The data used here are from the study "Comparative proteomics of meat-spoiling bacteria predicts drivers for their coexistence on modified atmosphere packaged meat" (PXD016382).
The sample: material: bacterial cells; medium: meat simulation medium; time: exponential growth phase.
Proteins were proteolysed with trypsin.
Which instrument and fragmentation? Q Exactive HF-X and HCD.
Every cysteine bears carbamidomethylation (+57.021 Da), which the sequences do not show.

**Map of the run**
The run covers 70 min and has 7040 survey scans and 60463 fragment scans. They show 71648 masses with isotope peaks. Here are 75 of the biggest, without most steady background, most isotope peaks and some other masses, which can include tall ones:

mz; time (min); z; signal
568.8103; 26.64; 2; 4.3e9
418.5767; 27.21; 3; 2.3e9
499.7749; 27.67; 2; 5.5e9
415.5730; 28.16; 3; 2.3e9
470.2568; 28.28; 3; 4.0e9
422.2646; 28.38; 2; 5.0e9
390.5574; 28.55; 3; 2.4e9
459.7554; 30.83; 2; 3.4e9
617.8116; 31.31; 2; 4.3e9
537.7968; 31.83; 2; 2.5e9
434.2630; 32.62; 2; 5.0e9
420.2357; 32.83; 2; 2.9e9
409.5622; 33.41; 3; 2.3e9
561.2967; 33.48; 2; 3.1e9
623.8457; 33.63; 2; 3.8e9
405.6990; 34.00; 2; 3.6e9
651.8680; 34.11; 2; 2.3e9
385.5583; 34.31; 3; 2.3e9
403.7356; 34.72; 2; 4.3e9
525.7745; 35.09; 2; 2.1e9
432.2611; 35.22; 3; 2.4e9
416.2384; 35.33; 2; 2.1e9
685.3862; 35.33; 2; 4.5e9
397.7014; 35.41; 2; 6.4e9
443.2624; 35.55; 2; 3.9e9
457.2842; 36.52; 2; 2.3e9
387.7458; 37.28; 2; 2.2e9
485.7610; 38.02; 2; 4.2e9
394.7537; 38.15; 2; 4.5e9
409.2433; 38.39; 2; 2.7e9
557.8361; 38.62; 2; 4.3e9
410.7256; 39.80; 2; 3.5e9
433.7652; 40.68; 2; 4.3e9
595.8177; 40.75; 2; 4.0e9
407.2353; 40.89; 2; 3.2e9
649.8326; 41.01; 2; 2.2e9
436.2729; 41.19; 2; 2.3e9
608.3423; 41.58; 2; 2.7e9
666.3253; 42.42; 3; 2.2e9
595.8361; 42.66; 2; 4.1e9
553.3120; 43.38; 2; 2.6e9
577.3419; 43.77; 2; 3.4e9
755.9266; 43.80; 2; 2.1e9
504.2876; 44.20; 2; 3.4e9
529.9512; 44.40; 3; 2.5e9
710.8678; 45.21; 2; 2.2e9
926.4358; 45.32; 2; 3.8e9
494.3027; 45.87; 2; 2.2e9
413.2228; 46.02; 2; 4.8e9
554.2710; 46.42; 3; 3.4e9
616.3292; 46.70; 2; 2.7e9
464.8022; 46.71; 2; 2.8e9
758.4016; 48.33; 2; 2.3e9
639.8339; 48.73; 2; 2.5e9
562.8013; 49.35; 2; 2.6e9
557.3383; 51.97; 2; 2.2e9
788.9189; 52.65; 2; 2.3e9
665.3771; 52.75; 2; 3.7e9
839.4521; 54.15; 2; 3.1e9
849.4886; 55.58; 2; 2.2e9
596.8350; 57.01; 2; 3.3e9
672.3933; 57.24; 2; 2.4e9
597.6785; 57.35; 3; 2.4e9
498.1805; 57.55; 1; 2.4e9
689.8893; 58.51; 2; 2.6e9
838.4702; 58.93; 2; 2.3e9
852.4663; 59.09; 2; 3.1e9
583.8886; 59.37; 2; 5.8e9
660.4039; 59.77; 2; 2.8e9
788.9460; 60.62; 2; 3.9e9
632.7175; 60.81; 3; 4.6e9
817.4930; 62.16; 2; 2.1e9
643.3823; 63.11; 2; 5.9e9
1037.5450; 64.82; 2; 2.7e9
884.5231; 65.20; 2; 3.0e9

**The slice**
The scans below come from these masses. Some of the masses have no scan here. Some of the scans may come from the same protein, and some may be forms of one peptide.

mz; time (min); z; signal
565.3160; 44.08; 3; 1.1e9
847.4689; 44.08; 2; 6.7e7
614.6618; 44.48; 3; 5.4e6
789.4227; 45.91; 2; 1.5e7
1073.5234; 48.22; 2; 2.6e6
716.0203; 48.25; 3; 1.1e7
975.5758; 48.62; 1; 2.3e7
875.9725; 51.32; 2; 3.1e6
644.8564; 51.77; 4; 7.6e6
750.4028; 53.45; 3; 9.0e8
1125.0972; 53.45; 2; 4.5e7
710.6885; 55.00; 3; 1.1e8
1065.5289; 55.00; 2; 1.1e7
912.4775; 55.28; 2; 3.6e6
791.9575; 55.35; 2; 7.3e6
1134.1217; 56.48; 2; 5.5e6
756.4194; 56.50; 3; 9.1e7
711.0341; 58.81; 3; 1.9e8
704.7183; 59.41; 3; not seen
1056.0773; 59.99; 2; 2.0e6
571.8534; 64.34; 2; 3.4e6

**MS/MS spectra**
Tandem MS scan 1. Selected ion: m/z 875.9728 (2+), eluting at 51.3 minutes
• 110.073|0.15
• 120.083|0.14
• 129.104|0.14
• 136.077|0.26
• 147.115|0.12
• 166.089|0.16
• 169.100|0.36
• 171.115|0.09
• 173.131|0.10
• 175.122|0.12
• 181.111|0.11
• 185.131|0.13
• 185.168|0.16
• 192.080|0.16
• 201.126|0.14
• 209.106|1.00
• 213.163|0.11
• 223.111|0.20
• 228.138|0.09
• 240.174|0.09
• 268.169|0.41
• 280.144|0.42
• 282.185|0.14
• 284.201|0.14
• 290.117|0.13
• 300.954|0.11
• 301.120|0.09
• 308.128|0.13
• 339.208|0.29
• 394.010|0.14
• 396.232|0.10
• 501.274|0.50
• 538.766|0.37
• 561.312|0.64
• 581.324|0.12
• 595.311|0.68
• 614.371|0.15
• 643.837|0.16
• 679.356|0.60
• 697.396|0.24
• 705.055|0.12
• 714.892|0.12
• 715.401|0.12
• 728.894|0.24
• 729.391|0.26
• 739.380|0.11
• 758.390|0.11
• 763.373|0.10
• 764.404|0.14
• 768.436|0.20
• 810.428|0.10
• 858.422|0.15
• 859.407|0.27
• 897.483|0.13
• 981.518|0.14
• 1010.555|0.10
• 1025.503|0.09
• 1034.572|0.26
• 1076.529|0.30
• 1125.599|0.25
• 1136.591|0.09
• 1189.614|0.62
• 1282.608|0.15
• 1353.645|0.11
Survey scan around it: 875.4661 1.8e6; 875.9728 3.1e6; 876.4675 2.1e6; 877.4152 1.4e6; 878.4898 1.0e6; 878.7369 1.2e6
Labelled peaks: 147.115 y1; 501.274 y5; 697.396 y7; 768.436 y8; 897.483 y9; 1125.599 y11; 213.163 b2; 129.104 y1-H2O; 201.126 y2-NH3; 185.168 a2
Leading candidate: VLGENIDLEAPVPADAK 0.90
From: ATP synthase subunit beta (atpD, A0A2X0QPK8)

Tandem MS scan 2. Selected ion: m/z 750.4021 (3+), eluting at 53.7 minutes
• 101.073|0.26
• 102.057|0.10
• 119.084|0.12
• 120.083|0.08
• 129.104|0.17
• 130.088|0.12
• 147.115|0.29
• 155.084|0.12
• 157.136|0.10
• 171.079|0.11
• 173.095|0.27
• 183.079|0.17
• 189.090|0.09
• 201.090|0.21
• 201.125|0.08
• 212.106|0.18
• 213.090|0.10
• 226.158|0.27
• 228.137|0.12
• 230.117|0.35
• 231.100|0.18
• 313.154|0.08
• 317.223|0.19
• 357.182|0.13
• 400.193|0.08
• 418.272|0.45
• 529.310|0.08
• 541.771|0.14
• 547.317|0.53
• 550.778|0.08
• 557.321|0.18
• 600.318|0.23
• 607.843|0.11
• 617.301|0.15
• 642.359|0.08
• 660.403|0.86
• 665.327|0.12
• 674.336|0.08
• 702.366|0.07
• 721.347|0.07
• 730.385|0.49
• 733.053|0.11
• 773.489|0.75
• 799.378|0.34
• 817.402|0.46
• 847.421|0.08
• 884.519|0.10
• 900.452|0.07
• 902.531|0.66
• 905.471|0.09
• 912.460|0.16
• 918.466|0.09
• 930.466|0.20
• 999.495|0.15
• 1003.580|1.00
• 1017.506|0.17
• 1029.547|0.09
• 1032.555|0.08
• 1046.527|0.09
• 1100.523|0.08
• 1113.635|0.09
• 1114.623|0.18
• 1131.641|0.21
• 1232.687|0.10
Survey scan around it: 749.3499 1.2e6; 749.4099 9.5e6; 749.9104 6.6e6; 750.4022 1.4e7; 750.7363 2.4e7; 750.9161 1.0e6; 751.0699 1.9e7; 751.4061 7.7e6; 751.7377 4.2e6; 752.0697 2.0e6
Labelled peaks: 147.115 y1; 317.223 y3; 418.272 y4; 547.317 y5; 660.403 y6; 773.489 y7; 902.531 y8; 1003.580 y9; 1131.641 y10; 1232.687 y11; 201.090 b2; 930.466 b8; 1017.506 b9; 674.336 b12²⁺; 129.104 y1-H2O; 130.088 y1-NH3; 201.125 y4-NH3²⁺; 529.310 y5-H2O; 884.519 y8-H2O; 1113.635 y10-H2O; 1114.623 y10-NH3; 557.321 y10-H2O²⁺; 607.843 y11-H2O²⁺; 183.079 b2-H2O; 799.378 b7-H2O; 400.193 b7-H2O²⁺; 912.460 b8-H2O; 999.495 b9-H2O; 550.778 b10-H2O²⁺; 665.327 b12-H2O²⁺; 102.057 a1; 173.095 a2; 171.079 int. ST-H2O; 189.090 int. ST; 212.106 int. TQ-H2O; 213.090 int. TE-H2O; 226.158 int. PK; 230.117 int. TQ; 231.100 int. TE; 617.301 int. PKFED; 730.385 int. PKFEDL; 101.073 imm. Q; 120.083 imm. F
Leading candidate: EAPKFEDLSTQTEILETGIK 0.99
From: ATP synthase subunit beta (atpD, A0A2X0QPK8)

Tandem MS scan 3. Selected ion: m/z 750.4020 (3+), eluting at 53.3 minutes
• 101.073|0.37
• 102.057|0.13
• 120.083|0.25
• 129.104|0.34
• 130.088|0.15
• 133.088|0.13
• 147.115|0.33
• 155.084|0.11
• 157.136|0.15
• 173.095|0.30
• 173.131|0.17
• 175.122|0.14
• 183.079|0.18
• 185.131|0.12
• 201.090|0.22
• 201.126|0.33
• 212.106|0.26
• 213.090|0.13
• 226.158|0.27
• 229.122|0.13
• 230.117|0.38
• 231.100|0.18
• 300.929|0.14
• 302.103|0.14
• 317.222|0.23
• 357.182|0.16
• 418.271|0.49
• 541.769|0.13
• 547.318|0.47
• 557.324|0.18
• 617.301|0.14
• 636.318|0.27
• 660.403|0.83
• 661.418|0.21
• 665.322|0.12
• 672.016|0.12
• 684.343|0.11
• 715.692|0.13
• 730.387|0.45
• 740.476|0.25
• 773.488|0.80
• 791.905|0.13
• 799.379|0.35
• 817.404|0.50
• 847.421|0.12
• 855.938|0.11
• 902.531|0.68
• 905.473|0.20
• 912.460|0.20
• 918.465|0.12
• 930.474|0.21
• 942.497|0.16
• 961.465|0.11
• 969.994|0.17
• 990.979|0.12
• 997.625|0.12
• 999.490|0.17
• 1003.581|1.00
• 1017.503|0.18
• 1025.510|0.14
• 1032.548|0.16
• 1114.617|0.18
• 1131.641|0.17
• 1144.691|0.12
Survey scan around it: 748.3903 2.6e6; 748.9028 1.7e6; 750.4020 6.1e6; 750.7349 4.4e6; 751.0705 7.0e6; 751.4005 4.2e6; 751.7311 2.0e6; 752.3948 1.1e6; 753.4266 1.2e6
Same precursor as scan 2 and at about the same time. Shared peaks include that scan's y3, y4, y5, y6, y7, y8, y9 and y10.
Labelled peaks: 147.115 y1; 317.222 y3; 418.271 y4; 547.318 y5; 660.403 y6; 773.488 y7; 902.531 y8; 1003.581 y9; 1131.641 y10; 201.090 b2; 930.474 b8; 1017.503 b9; 129.104 y1-H2O; 130.088 y1-NH3; 201.126 y4-NH3²⁺; 1114.617 y10-NH3; 557.324 y10-H2O²⁺; 183.079 b2-H2O; 684.343 b6-H2O; 799.379 b7-H2O; 912.460 b8-H2O; 999.490 b9-H2O; 102.057 a1; 173.095 a2; 212.106 int. TQ-H2O; 213.090 int. TE-H2O; 226.158 int. PK; 229.122 int. DL; 230.117 int. TQ; 231.100 int. TE; 617.301 int. PKFED; 730.387 int. PKFEDL; 101.073 imm. Q; 120.083 imm. F
Leading candidate: EAPKFEDLSTQTEILETGIK 0.99
From: ATP synthase subunit beta (atpD, A0A2X0QPK8)

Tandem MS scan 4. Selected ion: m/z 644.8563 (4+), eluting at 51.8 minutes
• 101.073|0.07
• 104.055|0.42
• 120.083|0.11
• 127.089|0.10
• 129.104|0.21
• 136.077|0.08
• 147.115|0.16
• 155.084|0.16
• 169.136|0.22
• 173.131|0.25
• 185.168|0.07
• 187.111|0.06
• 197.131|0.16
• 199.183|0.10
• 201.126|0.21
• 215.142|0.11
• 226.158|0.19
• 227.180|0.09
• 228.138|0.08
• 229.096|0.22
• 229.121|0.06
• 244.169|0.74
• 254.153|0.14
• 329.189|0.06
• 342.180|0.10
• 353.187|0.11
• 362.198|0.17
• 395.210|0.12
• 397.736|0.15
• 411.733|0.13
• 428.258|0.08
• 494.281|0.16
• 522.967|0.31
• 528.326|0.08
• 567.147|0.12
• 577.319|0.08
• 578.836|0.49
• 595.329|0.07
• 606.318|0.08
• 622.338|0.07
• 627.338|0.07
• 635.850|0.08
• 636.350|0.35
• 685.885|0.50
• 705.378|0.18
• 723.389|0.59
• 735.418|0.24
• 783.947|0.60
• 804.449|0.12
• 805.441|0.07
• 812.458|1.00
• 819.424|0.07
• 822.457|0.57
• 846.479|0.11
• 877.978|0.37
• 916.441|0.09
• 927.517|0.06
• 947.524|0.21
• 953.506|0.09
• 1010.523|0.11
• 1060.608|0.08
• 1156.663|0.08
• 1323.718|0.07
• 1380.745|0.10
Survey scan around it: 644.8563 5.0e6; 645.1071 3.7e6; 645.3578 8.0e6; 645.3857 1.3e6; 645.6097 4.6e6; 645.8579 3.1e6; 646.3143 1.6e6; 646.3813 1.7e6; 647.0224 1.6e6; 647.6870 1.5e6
Labelled peaks: 147.115 y1; 244.169 y2; 528.326 y5; 329.189 y6²⁺; 1156.663 y10; 578.836 y10²⁺; 636.350 y11²⁺; 685.885 y12²⁺; 735.418 y13²⁺; 783.947 y14²⁺; 522.967 y14³⁺; 812.458 y15²⁺; 877.978 y16²⁺; 927.517 y17²⁺; 201.126 b2; 395.210 b4; 494.281 b5; 595.329 b6; 723.389 b7; 362.198 b7²⁺; 822.457 b8; 411.733 b8²⁺; 953.506 b9; 1010.523 b10; 129.104 y1-H2O; 226.158 y2-H2O; 577.319 b6-H2O; 705.378 b7-H2O; 804.449 b8-H2O; 173.131 a2; 127.089 int. GP-CO; 155.084 int. GP; 169.136 int. PV-CO; 197.131 int. PV; 228.138 int. QV; 254.153 int. GPV; 428.258 int. VTQV; 101.073 imm. Q; 104.055 imm. M; 120.083 imm. F
Leading candidate: TVGHVTQVMGPVVDVRFPEGNLPK 0.99
From: ATP synthase subunit beta (atpD, A0A2X0QPK8)

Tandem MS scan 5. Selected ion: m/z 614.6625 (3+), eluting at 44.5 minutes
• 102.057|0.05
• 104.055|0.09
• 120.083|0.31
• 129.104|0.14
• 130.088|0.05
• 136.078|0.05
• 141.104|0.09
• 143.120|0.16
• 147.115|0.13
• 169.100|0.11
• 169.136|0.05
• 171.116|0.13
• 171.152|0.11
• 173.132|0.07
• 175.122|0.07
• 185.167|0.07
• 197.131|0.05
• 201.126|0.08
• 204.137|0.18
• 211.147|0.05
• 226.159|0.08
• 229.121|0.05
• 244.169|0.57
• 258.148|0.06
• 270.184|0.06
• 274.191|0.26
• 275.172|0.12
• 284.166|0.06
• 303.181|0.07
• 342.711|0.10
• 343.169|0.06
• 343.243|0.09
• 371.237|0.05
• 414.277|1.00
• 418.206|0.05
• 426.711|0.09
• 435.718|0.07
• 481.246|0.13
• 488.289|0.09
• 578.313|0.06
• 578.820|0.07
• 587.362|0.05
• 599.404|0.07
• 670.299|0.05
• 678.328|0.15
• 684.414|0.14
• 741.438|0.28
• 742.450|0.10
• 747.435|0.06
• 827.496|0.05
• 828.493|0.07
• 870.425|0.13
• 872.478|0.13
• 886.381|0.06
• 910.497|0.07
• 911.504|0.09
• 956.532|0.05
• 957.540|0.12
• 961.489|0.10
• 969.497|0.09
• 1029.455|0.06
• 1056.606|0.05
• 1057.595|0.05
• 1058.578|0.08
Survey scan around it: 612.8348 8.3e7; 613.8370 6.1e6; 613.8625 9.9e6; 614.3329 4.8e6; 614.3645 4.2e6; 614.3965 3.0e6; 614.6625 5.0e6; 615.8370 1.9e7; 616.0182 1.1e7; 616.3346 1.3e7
Labelled peaks: 175.122 y1; 274.191 y2; 488.289 y4; 587.362 y5; 684.414 y6; 342.711 y6²⁺; 741.438 y7; 872.478 y8; 870.425 b8; 435.718 b8²⁺; 969.497 b9; 284.166 b3-CH4SO; 426.711 b8-H2O²⁺; 258.148 int. TVG; 104.055 imm. M
Leading candidate: M[+15.9949]TVGHVTQVMGPVVDVR picked at isotope +1 0.85; alternatively MTVGH[+15.9949]VTQVMGPVVDVR picked at isotope +1 0.15
From: ATP synthase subunit beta (atpD, A0A2X0QPK8)

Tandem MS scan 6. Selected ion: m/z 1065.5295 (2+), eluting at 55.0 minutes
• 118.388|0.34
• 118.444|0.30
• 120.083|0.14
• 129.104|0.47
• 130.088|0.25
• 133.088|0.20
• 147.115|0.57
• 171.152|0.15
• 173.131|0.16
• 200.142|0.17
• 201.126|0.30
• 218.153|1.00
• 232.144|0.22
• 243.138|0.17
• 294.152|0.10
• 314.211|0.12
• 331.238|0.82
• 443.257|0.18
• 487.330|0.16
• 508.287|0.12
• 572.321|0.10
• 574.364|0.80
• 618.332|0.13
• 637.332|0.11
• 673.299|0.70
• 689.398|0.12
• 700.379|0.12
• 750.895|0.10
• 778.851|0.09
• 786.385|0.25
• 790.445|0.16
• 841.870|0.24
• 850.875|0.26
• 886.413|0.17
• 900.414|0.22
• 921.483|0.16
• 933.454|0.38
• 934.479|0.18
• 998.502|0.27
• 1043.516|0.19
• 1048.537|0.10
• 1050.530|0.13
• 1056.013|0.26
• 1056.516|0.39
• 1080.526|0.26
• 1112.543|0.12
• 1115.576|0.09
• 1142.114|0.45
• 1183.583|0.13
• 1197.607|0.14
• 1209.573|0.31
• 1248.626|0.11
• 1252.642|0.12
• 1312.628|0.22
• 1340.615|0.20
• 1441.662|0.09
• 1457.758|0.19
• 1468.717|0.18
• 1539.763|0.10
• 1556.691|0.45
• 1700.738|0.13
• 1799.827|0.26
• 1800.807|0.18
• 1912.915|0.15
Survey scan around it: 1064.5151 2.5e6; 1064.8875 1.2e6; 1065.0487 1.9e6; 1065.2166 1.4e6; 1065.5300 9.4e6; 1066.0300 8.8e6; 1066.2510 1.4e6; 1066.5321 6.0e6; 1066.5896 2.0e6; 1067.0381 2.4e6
Labelled peaks: 147.115 y1; 218.153 y2; 331.238 y3; 487.330 y5; 574.364 y6; 689.398 y7; 790.445 y8; 921.483 y9; 1050.530 y10; 1197.607 y11; 1457.758 y13; 673.299 b6; 786.385 b7; 933.454 b8; 1080.526 b9; 1209.573 b10; 1340.615 b11; 1441.662 b12; 1556.691 b13; 778.851 b13²⁺; 1700.738 b15; 850.875 b15²⁺; 1799.827 b16; 900.414 b16²⁺; 1912.915 b17; 129.104 y1-H2O; 130.088 y1-NH3; 200.142 y2-H2O; 201.126 y2-NH3; 314.211 y3-NH3; 841.870 b15-H2O²⁺; 1056.516 precursor-H2O²⁺; 120.083 imm. F
Leading candidate: TREGNDLFFEMTDSGVIAK 0.99
From: ATP synthase subunit beta (atpD, A0A2X0QPK8)
Another precursor seems to contribute: TVLEFAGVEANPTYETLM[+15.9949]K/2 at m/z 1065.04, with 294.152 y2; 443.257 b4; 508.287 y4; 637.332 y5; 998.502 y8; 1112.543 y9; 1183.583 y10; 1312.628 y11; 1468.717 y13; 1539.763 y14

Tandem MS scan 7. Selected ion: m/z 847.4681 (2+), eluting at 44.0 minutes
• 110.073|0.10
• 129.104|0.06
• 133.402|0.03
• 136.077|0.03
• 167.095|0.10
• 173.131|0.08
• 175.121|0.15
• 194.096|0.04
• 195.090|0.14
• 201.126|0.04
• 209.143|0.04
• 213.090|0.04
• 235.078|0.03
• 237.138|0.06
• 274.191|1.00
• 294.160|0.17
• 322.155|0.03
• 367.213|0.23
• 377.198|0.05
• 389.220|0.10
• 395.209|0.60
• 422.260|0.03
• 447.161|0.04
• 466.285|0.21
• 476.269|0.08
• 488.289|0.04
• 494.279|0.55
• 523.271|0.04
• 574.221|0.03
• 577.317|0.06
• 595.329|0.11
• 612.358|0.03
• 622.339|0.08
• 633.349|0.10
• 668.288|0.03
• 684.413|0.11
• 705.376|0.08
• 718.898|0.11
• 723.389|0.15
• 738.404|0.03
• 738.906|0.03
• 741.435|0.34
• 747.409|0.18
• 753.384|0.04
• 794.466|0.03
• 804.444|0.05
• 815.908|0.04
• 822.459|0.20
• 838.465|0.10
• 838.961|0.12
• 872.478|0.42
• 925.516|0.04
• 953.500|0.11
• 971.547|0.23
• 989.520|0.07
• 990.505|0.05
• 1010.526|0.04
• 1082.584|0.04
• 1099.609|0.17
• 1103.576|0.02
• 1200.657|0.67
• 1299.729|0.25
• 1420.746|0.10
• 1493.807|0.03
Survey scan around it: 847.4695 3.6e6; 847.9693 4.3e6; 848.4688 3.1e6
Against scan 4, the neutral mass is about 882.47 Da lighter. Shared peaks include that scan's b2, b4, b5, b6, b7, b8, b9 and b10. Moved by the same mass: that scan's y10 to 274.191 (y2 here).
Labelled peaks: 175.121 y1; 274.191 y2; 389.220 y3; 488.289 y4; 684.413 y6; 741.435 y7; 872.478 y8; 971.547 y9; 1099.609 y10; 1200.657 y11; 1299.729 y12; 718.898 y13²⁺; 1493.807 y14; 747.409 y14²⁺; 201.126 b2; 395.209 b4; 494.279 b5; 595.329 b6; 723.389 b7; 822.459 b8; 953.500 b9; 1010.526 b10; 1420.746 b14; 1082.584 y10-NH3; 738.404 y14-H2O²⁺; 377.198 b4-H2O; 476.269 b5-H2O; 577.317 b6-H2O; 705.376 b7-H2O; 804.444 b8-H2O; 173.131 a2; 367.213 a4; 466.285 a5; 794.466 a8; 838.465 precursor-H2O²⁺; 838.961 precursor-NH3²⁺; 167.095 int. GH-CO; 195.090 int. GH; 209.143 int. HV-CO; 237.138 int. HV; 294.160 int. VGH; 110.073 imm. H; 738.906 y14-H2O²⁺ iso1
Leading candidate: TVGHVTQVMGPVVDVR 0.99
From: ATP synthase subunit beta (atpD, A0A2X0QPK8)

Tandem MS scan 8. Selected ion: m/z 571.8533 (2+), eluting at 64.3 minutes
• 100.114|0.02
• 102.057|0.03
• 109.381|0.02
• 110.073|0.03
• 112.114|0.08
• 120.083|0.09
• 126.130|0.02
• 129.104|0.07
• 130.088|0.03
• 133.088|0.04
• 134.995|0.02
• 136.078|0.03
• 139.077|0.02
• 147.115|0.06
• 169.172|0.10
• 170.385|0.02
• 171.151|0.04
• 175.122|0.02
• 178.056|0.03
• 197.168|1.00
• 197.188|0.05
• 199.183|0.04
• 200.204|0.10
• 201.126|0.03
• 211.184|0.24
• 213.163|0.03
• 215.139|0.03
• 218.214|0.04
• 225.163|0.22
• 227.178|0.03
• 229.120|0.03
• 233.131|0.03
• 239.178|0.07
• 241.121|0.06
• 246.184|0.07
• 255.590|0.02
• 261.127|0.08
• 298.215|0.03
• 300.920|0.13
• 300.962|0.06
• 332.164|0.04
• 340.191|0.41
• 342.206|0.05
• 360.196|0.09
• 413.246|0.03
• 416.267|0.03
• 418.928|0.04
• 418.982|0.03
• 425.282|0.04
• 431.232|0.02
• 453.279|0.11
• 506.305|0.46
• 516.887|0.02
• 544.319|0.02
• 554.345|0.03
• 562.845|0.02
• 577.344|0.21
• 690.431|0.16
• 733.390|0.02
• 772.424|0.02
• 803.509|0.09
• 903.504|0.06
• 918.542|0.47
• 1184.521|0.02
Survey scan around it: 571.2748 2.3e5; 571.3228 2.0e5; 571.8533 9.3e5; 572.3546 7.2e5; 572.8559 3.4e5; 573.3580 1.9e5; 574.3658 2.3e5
Labelled peaks: 147.115 y1; 246.184 y2; 506.305 y4; 577.344 y5; 690.431 y6; 803.509 y7; 918.542 y8; 225.163 b2; 340.191 b3; 453.279 b4; 129.104 y1-H2O; 130.088 y1-NH3; 197.168 a2; 425.282 a4; 562.845 precursor-H2O²⁺; 199.183 int. LL-CO; 201.126 int. DL-CO; 227.178 int. LL; 229.120 int. DL; 233.131 int. PY-CO; 261.127 int. PY; 298.215 int. LLA; 332.164 int. APY; 342.206 int. DLL; 360.196 int. PYV; 413.246 int. DLLA; 431.232 int. APYV; 136.078 imm. Y
Leading candidate: [+26.0157]-VVDLLAPYVK 0.85
From: ATP synthase subunit beta (atpD, A0A2X0QPK8)

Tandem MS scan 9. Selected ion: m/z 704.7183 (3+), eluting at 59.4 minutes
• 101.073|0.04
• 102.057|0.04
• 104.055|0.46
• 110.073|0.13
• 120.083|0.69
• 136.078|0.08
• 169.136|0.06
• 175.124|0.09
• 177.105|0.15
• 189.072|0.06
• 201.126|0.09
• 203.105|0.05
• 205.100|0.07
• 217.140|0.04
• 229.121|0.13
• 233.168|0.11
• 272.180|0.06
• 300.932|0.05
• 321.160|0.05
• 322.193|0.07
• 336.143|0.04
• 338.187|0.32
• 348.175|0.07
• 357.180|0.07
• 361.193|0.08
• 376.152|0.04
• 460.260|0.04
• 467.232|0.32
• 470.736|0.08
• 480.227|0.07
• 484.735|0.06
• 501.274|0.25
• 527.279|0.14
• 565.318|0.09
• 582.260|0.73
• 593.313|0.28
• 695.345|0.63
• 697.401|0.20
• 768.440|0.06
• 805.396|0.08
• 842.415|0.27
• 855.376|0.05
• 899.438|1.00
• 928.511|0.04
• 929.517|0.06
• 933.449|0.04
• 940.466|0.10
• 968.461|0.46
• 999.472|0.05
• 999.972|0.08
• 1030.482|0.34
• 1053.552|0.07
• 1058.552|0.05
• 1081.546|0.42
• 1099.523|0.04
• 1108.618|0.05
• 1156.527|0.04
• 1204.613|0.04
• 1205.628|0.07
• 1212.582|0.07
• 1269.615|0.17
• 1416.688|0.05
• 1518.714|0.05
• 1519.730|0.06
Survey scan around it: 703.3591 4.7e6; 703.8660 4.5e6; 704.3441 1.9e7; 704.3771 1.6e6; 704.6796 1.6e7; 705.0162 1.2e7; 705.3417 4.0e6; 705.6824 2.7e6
Labelled peaks: 501.274 y5; 697.401 y7; 768.440 y8; 361.193 b3; 460.260 b4; 201.126 y2-NH3; 102.057 imm. E; 120.083 imm. F
Leading candidate: VFNVLGENIDLEAPVPADAK picked at isotope +1 0.65
From: ATP synthase subunit beta (atpD, A0A2X0QPK8), if the peptide is right

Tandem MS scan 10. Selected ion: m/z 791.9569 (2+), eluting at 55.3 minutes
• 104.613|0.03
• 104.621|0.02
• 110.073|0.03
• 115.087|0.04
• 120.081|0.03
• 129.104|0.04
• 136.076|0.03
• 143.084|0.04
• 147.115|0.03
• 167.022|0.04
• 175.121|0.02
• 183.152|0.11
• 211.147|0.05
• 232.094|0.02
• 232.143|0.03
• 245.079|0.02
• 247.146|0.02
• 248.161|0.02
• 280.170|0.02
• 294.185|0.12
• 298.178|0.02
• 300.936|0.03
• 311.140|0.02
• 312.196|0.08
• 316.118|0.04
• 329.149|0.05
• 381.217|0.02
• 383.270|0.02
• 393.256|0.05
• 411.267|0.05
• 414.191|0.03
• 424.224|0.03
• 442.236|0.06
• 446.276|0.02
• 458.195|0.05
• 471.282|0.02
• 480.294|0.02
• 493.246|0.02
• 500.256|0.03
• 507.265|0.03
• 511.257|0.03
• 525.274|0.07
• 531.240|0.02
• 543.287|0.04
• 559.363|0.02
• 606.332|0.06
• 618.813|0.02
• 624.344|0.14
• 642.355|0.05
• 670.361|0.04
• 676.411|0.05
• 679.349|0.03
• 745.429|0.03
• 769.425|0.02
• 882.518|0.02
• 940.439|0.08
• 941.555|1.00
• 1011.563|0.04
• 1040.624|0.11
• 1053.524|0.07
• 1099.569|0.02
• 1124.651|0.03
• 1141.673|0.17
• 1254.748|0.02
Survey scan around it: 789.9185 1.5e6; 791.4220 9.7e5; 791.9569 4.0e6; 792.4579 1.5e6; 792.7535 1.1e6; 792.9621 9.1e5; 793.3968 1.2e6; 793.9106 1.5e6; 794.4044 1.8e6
Labelled peaks: 175.121 y1; 232.143 y2; 446.276 y4; 559.363 y5; 745.429 y7; 941.555 y9; 471.282 y9²⁺; 1040.624 y10; 1141.673 y11; 1254.748 y12; 676.411 y13²⁺; 232.094 b3; 329.149 b4; 442.236 b5; 543.287 b6; 642.355 b7; 1124.651 y11-NH3; 311.140 b4-H2O; 424.224 b5-H2O; 525.274 b6-H2O; 624.344 b7-H2O; 183.152 int. PI-CO; 211.147 int. PI; 280.170 int. SPI-H2O; 294.185 int. PIT-H2O; 298.178 int. SPI; 312.196 int. PIT; 411.267 int. PITV
Leading candidate: SGSPITVPVGEITLGR 0.99
From: ATP synthase subunit beta (atpD, A0A2X0QPK8)

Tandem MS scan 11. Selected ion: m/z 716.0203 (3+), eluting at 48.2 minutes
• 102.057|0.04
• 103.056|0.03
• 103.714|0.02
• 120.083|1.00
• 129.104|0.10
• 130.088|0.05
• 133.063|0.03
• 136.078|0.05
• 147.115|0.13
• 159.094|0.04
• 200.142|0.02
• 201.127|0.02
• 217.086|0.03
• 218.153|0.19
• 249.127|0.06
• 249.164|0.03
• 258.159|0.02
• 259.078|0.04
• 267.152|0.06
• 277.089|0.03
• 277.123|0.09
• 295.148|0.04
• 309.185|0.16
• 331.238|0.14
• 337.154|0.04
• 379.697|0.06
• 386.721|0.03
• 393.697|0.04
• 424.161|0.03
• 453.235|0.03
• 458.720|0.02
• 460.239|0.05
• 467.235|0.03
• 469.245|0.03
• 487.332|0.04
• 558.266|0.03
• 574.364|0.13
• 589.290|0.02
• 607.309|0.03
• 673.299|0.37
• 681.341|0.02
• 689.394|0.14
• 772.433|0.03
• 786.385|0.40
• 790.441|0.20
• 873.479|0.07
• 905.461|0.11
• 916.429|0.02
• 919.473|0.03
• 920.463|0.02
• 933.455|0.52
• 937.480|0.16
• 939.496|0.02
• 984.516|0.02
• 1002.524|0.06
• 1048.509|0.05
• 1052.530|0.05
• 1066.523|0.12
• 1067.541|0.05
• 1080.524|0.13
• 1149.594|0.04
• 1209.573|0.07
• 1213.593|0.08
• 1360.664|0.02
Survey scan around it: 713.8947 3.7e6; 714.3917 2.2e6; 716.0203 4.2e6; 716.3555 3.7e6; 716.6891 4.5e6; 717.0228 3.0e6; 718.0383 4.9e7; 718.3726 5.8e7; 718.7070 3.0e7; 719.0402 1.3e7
Relative to scan 6, the neutral mass is about 15.99 Da heavier. The peaks in common include scan 6's b10, y1, y2, y3, y5, y6, y7 and y8. Moved by the same mass: scan 6's y9 to 937.480, y10 to 1066.523, y11 to 1213.593.
Labelled peaks: 147.115 y1; 218.153 y2; 331.238 y3; 487.332 y5; 574.364 y6; 689.394 y7; 790.441 y8; 937.480 y9; 469.245 y9²⁺; 1066.523 y10; 1213.593 y11; 1360.664 y12; 258.159 b2; 558.266 b5; 673.299 b6; 337.154 b6²⁺; 786.385 b7; 393.697 b7²⁺; 933.455 b8; 467.235 b8²⁺; 1080.524 b9; 1209.573 b10; 129.104 y1-H2O; 130.088 y1-NH3; 200.142 y2-H2O; 201.127 y2-NH3; 772.433 y8-H2O; 386.721 y8-H2O²⁺; 873.479 y9-CH4SO; 919.473 y9-H2O; 460.239 y9-H2O²⁺; 1002.524 y10-CH4SO; 1048.509 y10-H2O; 1149.594 y11-CH4SO; 916.429 b8-NH3; 458.720 b8-NH3²⁺; 905.461 a8; 1052.530 a9; 217.086 int. TD; 249.127 int. FE-CO; 259.078 int. EM[+15.9949]-H2O; 267.152 int. FF-CO; 277.089 int. EM[+15.9949]; 277.123 int. FE; 295.148 int. FF; 424.161 int. FEM[+15.9949]; 102.057 imm. E; 120.083 imm. F
Leading candidate: TREGNDLFFEM[+15.9949]TDSGVIAK 0.99
From: ATP synthase subunit beta (atpD, A0A2X0QPK8)

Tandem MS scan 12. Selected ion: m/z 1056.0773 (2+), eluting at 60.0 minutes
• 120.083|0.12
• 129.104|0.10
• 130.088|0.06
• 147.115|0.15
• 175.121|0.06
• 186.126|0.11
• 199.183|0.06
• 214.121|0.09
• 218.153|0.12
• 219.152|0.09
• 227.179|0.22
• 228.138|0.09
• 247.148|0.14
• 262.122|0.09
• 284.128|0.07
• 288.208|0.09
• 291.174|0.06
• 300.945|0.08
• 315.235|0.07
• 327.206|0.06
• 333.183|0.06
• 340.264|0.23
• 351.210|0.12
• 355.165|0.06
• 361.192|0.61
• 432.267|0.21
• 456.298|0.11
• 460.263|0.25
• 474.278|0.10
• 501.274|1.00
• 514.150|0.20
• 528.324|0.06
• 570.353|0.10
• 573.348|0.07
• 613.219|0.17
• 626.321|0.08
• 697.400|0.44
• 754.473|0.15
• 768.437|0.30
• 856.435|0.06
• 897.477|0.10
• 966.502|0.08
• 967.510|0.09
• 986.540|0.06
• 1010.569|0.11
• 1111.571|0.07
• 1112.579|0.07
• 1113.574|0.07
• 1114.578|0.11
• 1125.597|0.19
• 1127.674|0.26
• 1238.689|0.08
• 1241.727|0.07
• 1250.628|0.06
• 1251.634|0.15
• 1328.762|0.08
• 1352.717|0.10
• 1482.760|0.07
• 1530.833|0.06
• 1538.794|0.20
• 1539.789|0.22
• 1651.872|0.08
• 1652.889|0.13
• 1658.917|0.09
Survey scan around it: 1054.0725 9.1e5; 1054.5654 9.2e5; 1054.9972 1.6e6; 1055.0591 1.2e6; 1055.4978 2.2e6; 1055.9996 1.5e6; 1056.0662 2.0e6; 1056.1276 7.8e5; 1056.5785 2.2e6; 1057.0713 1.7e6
Against scan 1, this peptide measures about 360.21 Da heavier. Shared peaks include that scan's y1, y5, y7, y8, y9 and y11.
Labelled peaks: 147.115 y1; 218.153 y2; 333.183 y3; 501.274 y5; 697.400 y7; 768.437 y8; 897.477 y9; 1010.569 y10; 1125.597 y11; 1238.689 y12; 1352.717 y13; 1538.794 y15; 1651.872 y16; 247.148 b2; 361.192 b3; 460.263 b4; 573.348 b5; 986.540 b9; 129.104 y1-H2O; 130.088 y1-NH3; 856.435 b8-NH3; 219.152 a2; 432.267 a4; 186.126 int. NV-CO; 214.121 int. NV; 228.138 int. NI; 262.122 int. FN; 284.128 int. PAD; 327.206 int. NVL; 355.165 int. PADA; 474.278 int. FNVL; 120.083 imm. F; 1539.789 y15 iso1; 1652.889 y16 iso1
Leading candidate: VFNVLGENIDLEAPVPADAK 0.90
From: ATP synthase subunit beta (atpD, A0A2X0QPK8)
Another precursor seems to contribute: IILIGATTSNPYIAINPAIR/2 at m/z 1056.13, with 175.121 y1; 227.179 b2; 288.208 y2; 340.264 b3; 456.298 y4; 754.473 y7; 1127.674 y10; 1241.727 y11; 1658.917 y16

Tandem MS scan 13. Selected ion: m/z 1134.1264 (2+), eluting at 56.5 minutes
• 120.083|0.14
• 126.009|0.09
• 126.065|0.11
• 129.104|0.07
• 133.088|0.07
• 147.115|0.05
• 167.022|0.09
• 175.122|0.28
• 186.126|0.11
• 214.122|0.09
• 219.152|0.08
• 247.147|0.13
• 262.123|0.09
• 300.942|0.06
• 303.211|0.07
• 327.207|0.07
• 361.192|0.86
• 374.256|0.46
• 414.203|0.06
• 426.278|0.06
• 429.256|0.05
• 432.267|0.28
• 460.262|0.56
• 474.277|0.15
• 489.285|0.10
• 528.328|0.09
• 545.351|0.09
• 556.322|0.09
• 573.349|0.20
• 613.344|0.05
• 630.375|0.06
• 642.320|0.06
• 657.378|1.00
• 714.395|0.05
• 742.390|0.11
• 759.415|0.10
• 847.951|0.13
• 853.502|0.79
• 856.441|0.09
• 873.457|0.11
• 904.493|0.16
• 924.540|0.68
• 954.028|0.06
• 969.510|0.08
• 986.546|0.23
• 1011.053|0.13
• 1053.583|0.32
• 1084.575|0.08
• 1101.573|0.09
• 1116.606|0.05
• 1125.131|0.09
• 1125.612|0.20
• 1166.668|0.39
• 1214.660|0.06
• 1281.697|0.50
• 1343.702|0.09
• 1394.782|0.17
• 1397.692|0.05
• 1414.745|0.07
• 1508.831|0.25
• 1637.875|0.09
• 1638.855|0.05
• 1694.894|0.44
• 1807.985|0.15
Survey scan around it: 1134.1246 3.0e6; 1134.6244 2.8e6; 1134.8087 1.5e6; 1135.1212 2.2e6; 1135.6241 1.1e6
Compared with scan 12, the neutral mass is about 156.10 Da heavier. Recurring here: scan 12's b2, b3, b4, b5 and b9. Moved by the same mass: that scan's y2 to 374.256 (y3 here), y3 to 489.285 (y4 here), y5 to 657.378 (y6 here), y7 to 853.502 (y8 here), y8 to 924.540 (y9 here).
Labelled peaks: 175.122 y1; 374.256 y3; 489.285 y4; 657.378 y6; 853.502 y8; 924.540 y9; 1053.583 y10; 1166.668 y11; 1281.697 y12; 1394.782 y13; 1508.831 y14; 1637.875 y15; 1694.894 y16; 847.951 y16²⁺; 1807.985 y17; 904.493 y17²⁺; 954.028 y18²⁺; 1011.053 y19²⁺; 247.147 b2; 361.192 b3; 460.262 b4; 573.349 b5; 630.375 b6; 759.415 b7; 873.457 b8; 986.546 b9; 1101.573 b10; 1214.660 b11; 1343.702 b12; 1414.745 b13; 556.322 b5-NH3; 613.344 b6-NH3; 742.390 b7-NH3; 969.510 b9-NH3; 219.152 a2; 432.267 a4; 545.351 a5; 1125.612 precursor-NH3²⁺; 186.126 int. NV-CO; 214.122 int. NV; 262.123 int. FN; 327.207 int. NVL; 414.203 int. LGEN; 474.277 int. FNVL; 120.083 imm. F
Leading candidate: VFNVLGENIDLEAPVPADAKR 0.99
From: ATP synthase subunit beta (atpD, A0A2X0QPK8)

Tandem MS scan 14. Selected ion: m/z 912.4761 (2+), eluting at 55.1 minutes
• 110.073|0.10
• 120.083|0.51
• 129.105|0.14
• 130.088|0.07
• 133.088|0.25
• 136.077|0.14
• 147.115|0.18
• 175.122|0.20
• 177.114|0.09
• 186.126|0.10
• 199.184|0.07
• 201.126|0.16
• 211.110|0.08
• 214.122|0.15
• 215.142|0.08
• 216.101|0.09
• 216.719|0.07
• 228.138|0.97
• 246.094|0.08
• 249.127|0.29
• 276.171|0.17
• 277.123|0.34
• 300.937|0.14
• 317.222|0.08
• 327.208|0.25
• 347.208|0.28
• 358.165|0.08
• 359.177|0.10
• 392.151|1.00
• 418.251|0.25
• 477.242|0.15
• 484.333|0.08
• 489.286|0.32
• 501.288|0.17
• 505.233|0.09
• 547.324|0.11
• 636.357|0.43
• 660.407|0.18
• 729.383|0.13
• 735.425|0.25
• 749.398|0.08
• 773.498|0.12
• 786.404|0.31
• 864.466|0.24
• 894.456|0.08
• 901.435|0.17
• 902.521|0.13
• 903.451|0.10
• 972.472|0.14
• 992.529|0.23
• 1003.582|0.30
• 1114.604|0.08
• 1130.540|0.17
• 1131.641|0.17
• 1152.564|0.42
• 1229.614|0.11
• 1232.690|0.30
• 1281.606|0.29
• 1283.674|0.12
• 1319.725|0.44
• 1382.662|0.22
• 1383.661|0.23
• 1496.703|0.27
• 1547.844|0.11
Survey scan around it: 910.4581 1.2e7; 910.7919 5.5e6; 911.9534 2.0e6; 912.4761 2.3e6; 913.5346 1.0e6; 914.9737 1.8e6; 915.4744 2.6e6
Against scan 3, this peptide measures about 425.25 Da lighter. Shared peaks include that scan's y1, y3, y6, y9 and y10. Shifted by that mass: that scan's b8 to 505.233 (b4 here).
Labelled peaks: 147.115 y1; 317.222 y3; 660.407 y6; 1003.582 y9; 1131.641 y10; 1232.690 y11; 1319.725 y12; 1547.844 y14; 277.123 b2; 392.151 b3; 505.233 b4; 129.105 y1-H2O; 130.088 y1-NH3; 1114.604 y10-NH3; 249.127 a2; 477.242 a4; 358.165 int. EDL; 120.083 imm. F
Leading candidate: FEDLSTQTEILETGIK 0.90
From: ATP synthase subunit beta (atpD, A0A2X0QPK8)

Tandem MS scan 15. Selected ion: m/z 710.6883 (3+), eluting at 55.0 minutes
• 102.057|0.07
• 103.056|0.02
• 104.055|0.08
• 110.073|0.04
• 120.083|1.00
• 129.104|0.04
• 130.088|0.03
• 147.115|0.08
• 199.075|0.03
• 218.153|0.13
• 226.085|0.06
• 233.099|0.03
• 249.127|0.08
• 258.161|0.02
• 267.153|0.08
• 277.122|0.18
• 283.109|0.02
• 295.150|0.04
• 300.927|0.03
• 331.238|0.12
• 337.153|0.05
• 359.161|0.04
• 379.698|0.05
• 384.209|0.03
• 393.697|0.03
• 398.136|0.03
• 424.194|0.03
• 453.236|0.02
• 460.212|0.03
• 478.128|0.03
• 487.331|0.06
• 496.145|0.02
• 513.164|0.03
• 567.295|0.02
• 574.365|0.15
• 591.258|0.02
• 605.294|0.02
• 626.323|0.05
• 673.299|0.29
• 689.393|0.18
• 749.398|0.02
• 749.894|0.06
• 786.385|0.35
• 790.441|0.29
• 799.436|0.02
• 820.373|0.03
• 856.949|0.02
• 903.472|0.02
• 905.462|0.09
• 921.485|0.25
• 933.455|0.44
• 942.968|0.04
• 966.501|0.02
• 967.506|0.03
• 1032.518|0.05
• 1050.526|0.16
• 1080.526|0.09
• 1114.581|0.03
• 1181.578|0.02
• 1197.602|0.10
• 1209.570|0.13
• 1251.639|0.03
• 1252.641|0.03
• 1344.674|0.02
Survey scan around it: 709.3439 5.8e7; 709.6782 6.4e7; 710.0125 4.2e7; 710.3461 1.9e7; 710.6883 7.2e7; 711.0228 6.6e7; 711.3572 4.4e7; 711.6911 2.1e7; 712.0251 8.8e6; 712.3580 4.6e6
Same neutral mass as scan 6, at another charge and at about the same time. Shared peaks include scan 6's y3, y5, y6, y7, y8, y9, y10 and y11.
Labelled peaks: 147.115 y1; 218.153 y2; 331.238 y3; 487.331 y5; 574.365 y6; 689.393 y7; 790.441 y8; 921.485 y9; 1050.526 y10; 1197.602 y11; 1344.674 y12; 258.161 b2; 673.299 b6; 337.153 b6²⁺; 786.385 b7; 393.697 b7²⁺; 933.455 b8; 1080.526 b9; 1209.570 b10; 605.294 b10²⁺; 129.104 y1-H2O; 130.088 y1-NH3; 903.472 y9-H2O; 1032.518 y10-H2O; 905.462 a8; 1181.578 a10; 233.099 int. MT; 249.127 int. FE-CO; 267.153 int. FF-CO; 277.122 int. FE; 295.150 int. FF; 359.161 int. DSGV; 424.194 int. FFE; 102.057 imm. E; 104.055 imm. M; 120.083 imm. F
Leading candidate: TREGNDLFFEMTDSGVIAK 0.99
From: ATP synthase subunit beta (atpD, A0A2X0QPK8)

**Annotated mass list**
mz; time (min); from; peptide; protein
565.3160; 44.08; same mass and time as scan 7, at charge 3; TVGHVTQVMGPVVDVR; atpD
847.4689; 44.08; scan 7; TVGHVTQVMGPVVDVR; atpD
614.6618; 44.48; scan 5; M[+15.9949]TVGHVTQVMGPVVDVR picked at isotope +1 (site uncertain); atpD
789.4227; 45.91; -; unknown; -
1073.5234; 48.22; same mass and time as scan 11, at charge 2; TREGNDLFFEM[+15.9949]TDSGVIAK; atpD
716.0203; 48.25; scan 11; TREGNDLFFEM[+15.9949]TDSGVIAK; atpD
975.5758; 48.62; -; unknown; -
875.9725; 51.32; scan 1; VLGENIDLEAPVPADAK; atpD
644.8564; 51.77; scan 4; TVGHVTQVMGPVVDVRFPEGNLPK; atpD
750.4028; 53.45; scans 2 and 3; EAPKFEDLSTQTEILETGIK; atpD
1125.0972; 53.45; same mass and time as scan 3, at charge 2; EAPKFEDLSTQTEILETGIK; atpD
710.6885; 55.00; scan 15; TREGNDLFFEMTDSGVIAK; atpD
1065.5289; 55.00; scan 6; TREGNDLFFEMTDSGVIAK; atpD
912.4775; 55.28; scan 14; FEDLSTQTEILETGIK; atpD
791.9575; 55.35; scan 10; SGSPITVPVGEITLGR; atpD
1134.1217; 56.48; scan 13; VFNVLGENIDLEAPVPADAKR; atpD
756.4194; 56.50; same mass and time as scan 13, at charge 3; VFNVLGENIDLEAPVPADAKR; atpD
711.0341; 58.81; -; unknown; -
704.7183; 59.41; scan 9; VFNVLGENIDLEAPVPADAK picked at isotope +1 (uncertain); atpD, if the peptide is right
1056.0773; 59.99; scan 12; VFNVLGENIDLEAPVPADAK; atpD
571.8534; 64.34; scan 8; [+26.0157]-VVDLLAPYVK; atpD

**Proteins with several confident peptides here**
- Scans 1, 2, 3, 4, 5, 6, 7, 8, 10, 11, 12, 13, 14 and 15: 11 peptides of ATP synthase subunit beta (atpD, A0A2X0QPK8). These scans cover residues 11-35, 82-118, 124-153 and 195-213 of its 476 residues. Scan 9 may belong here too.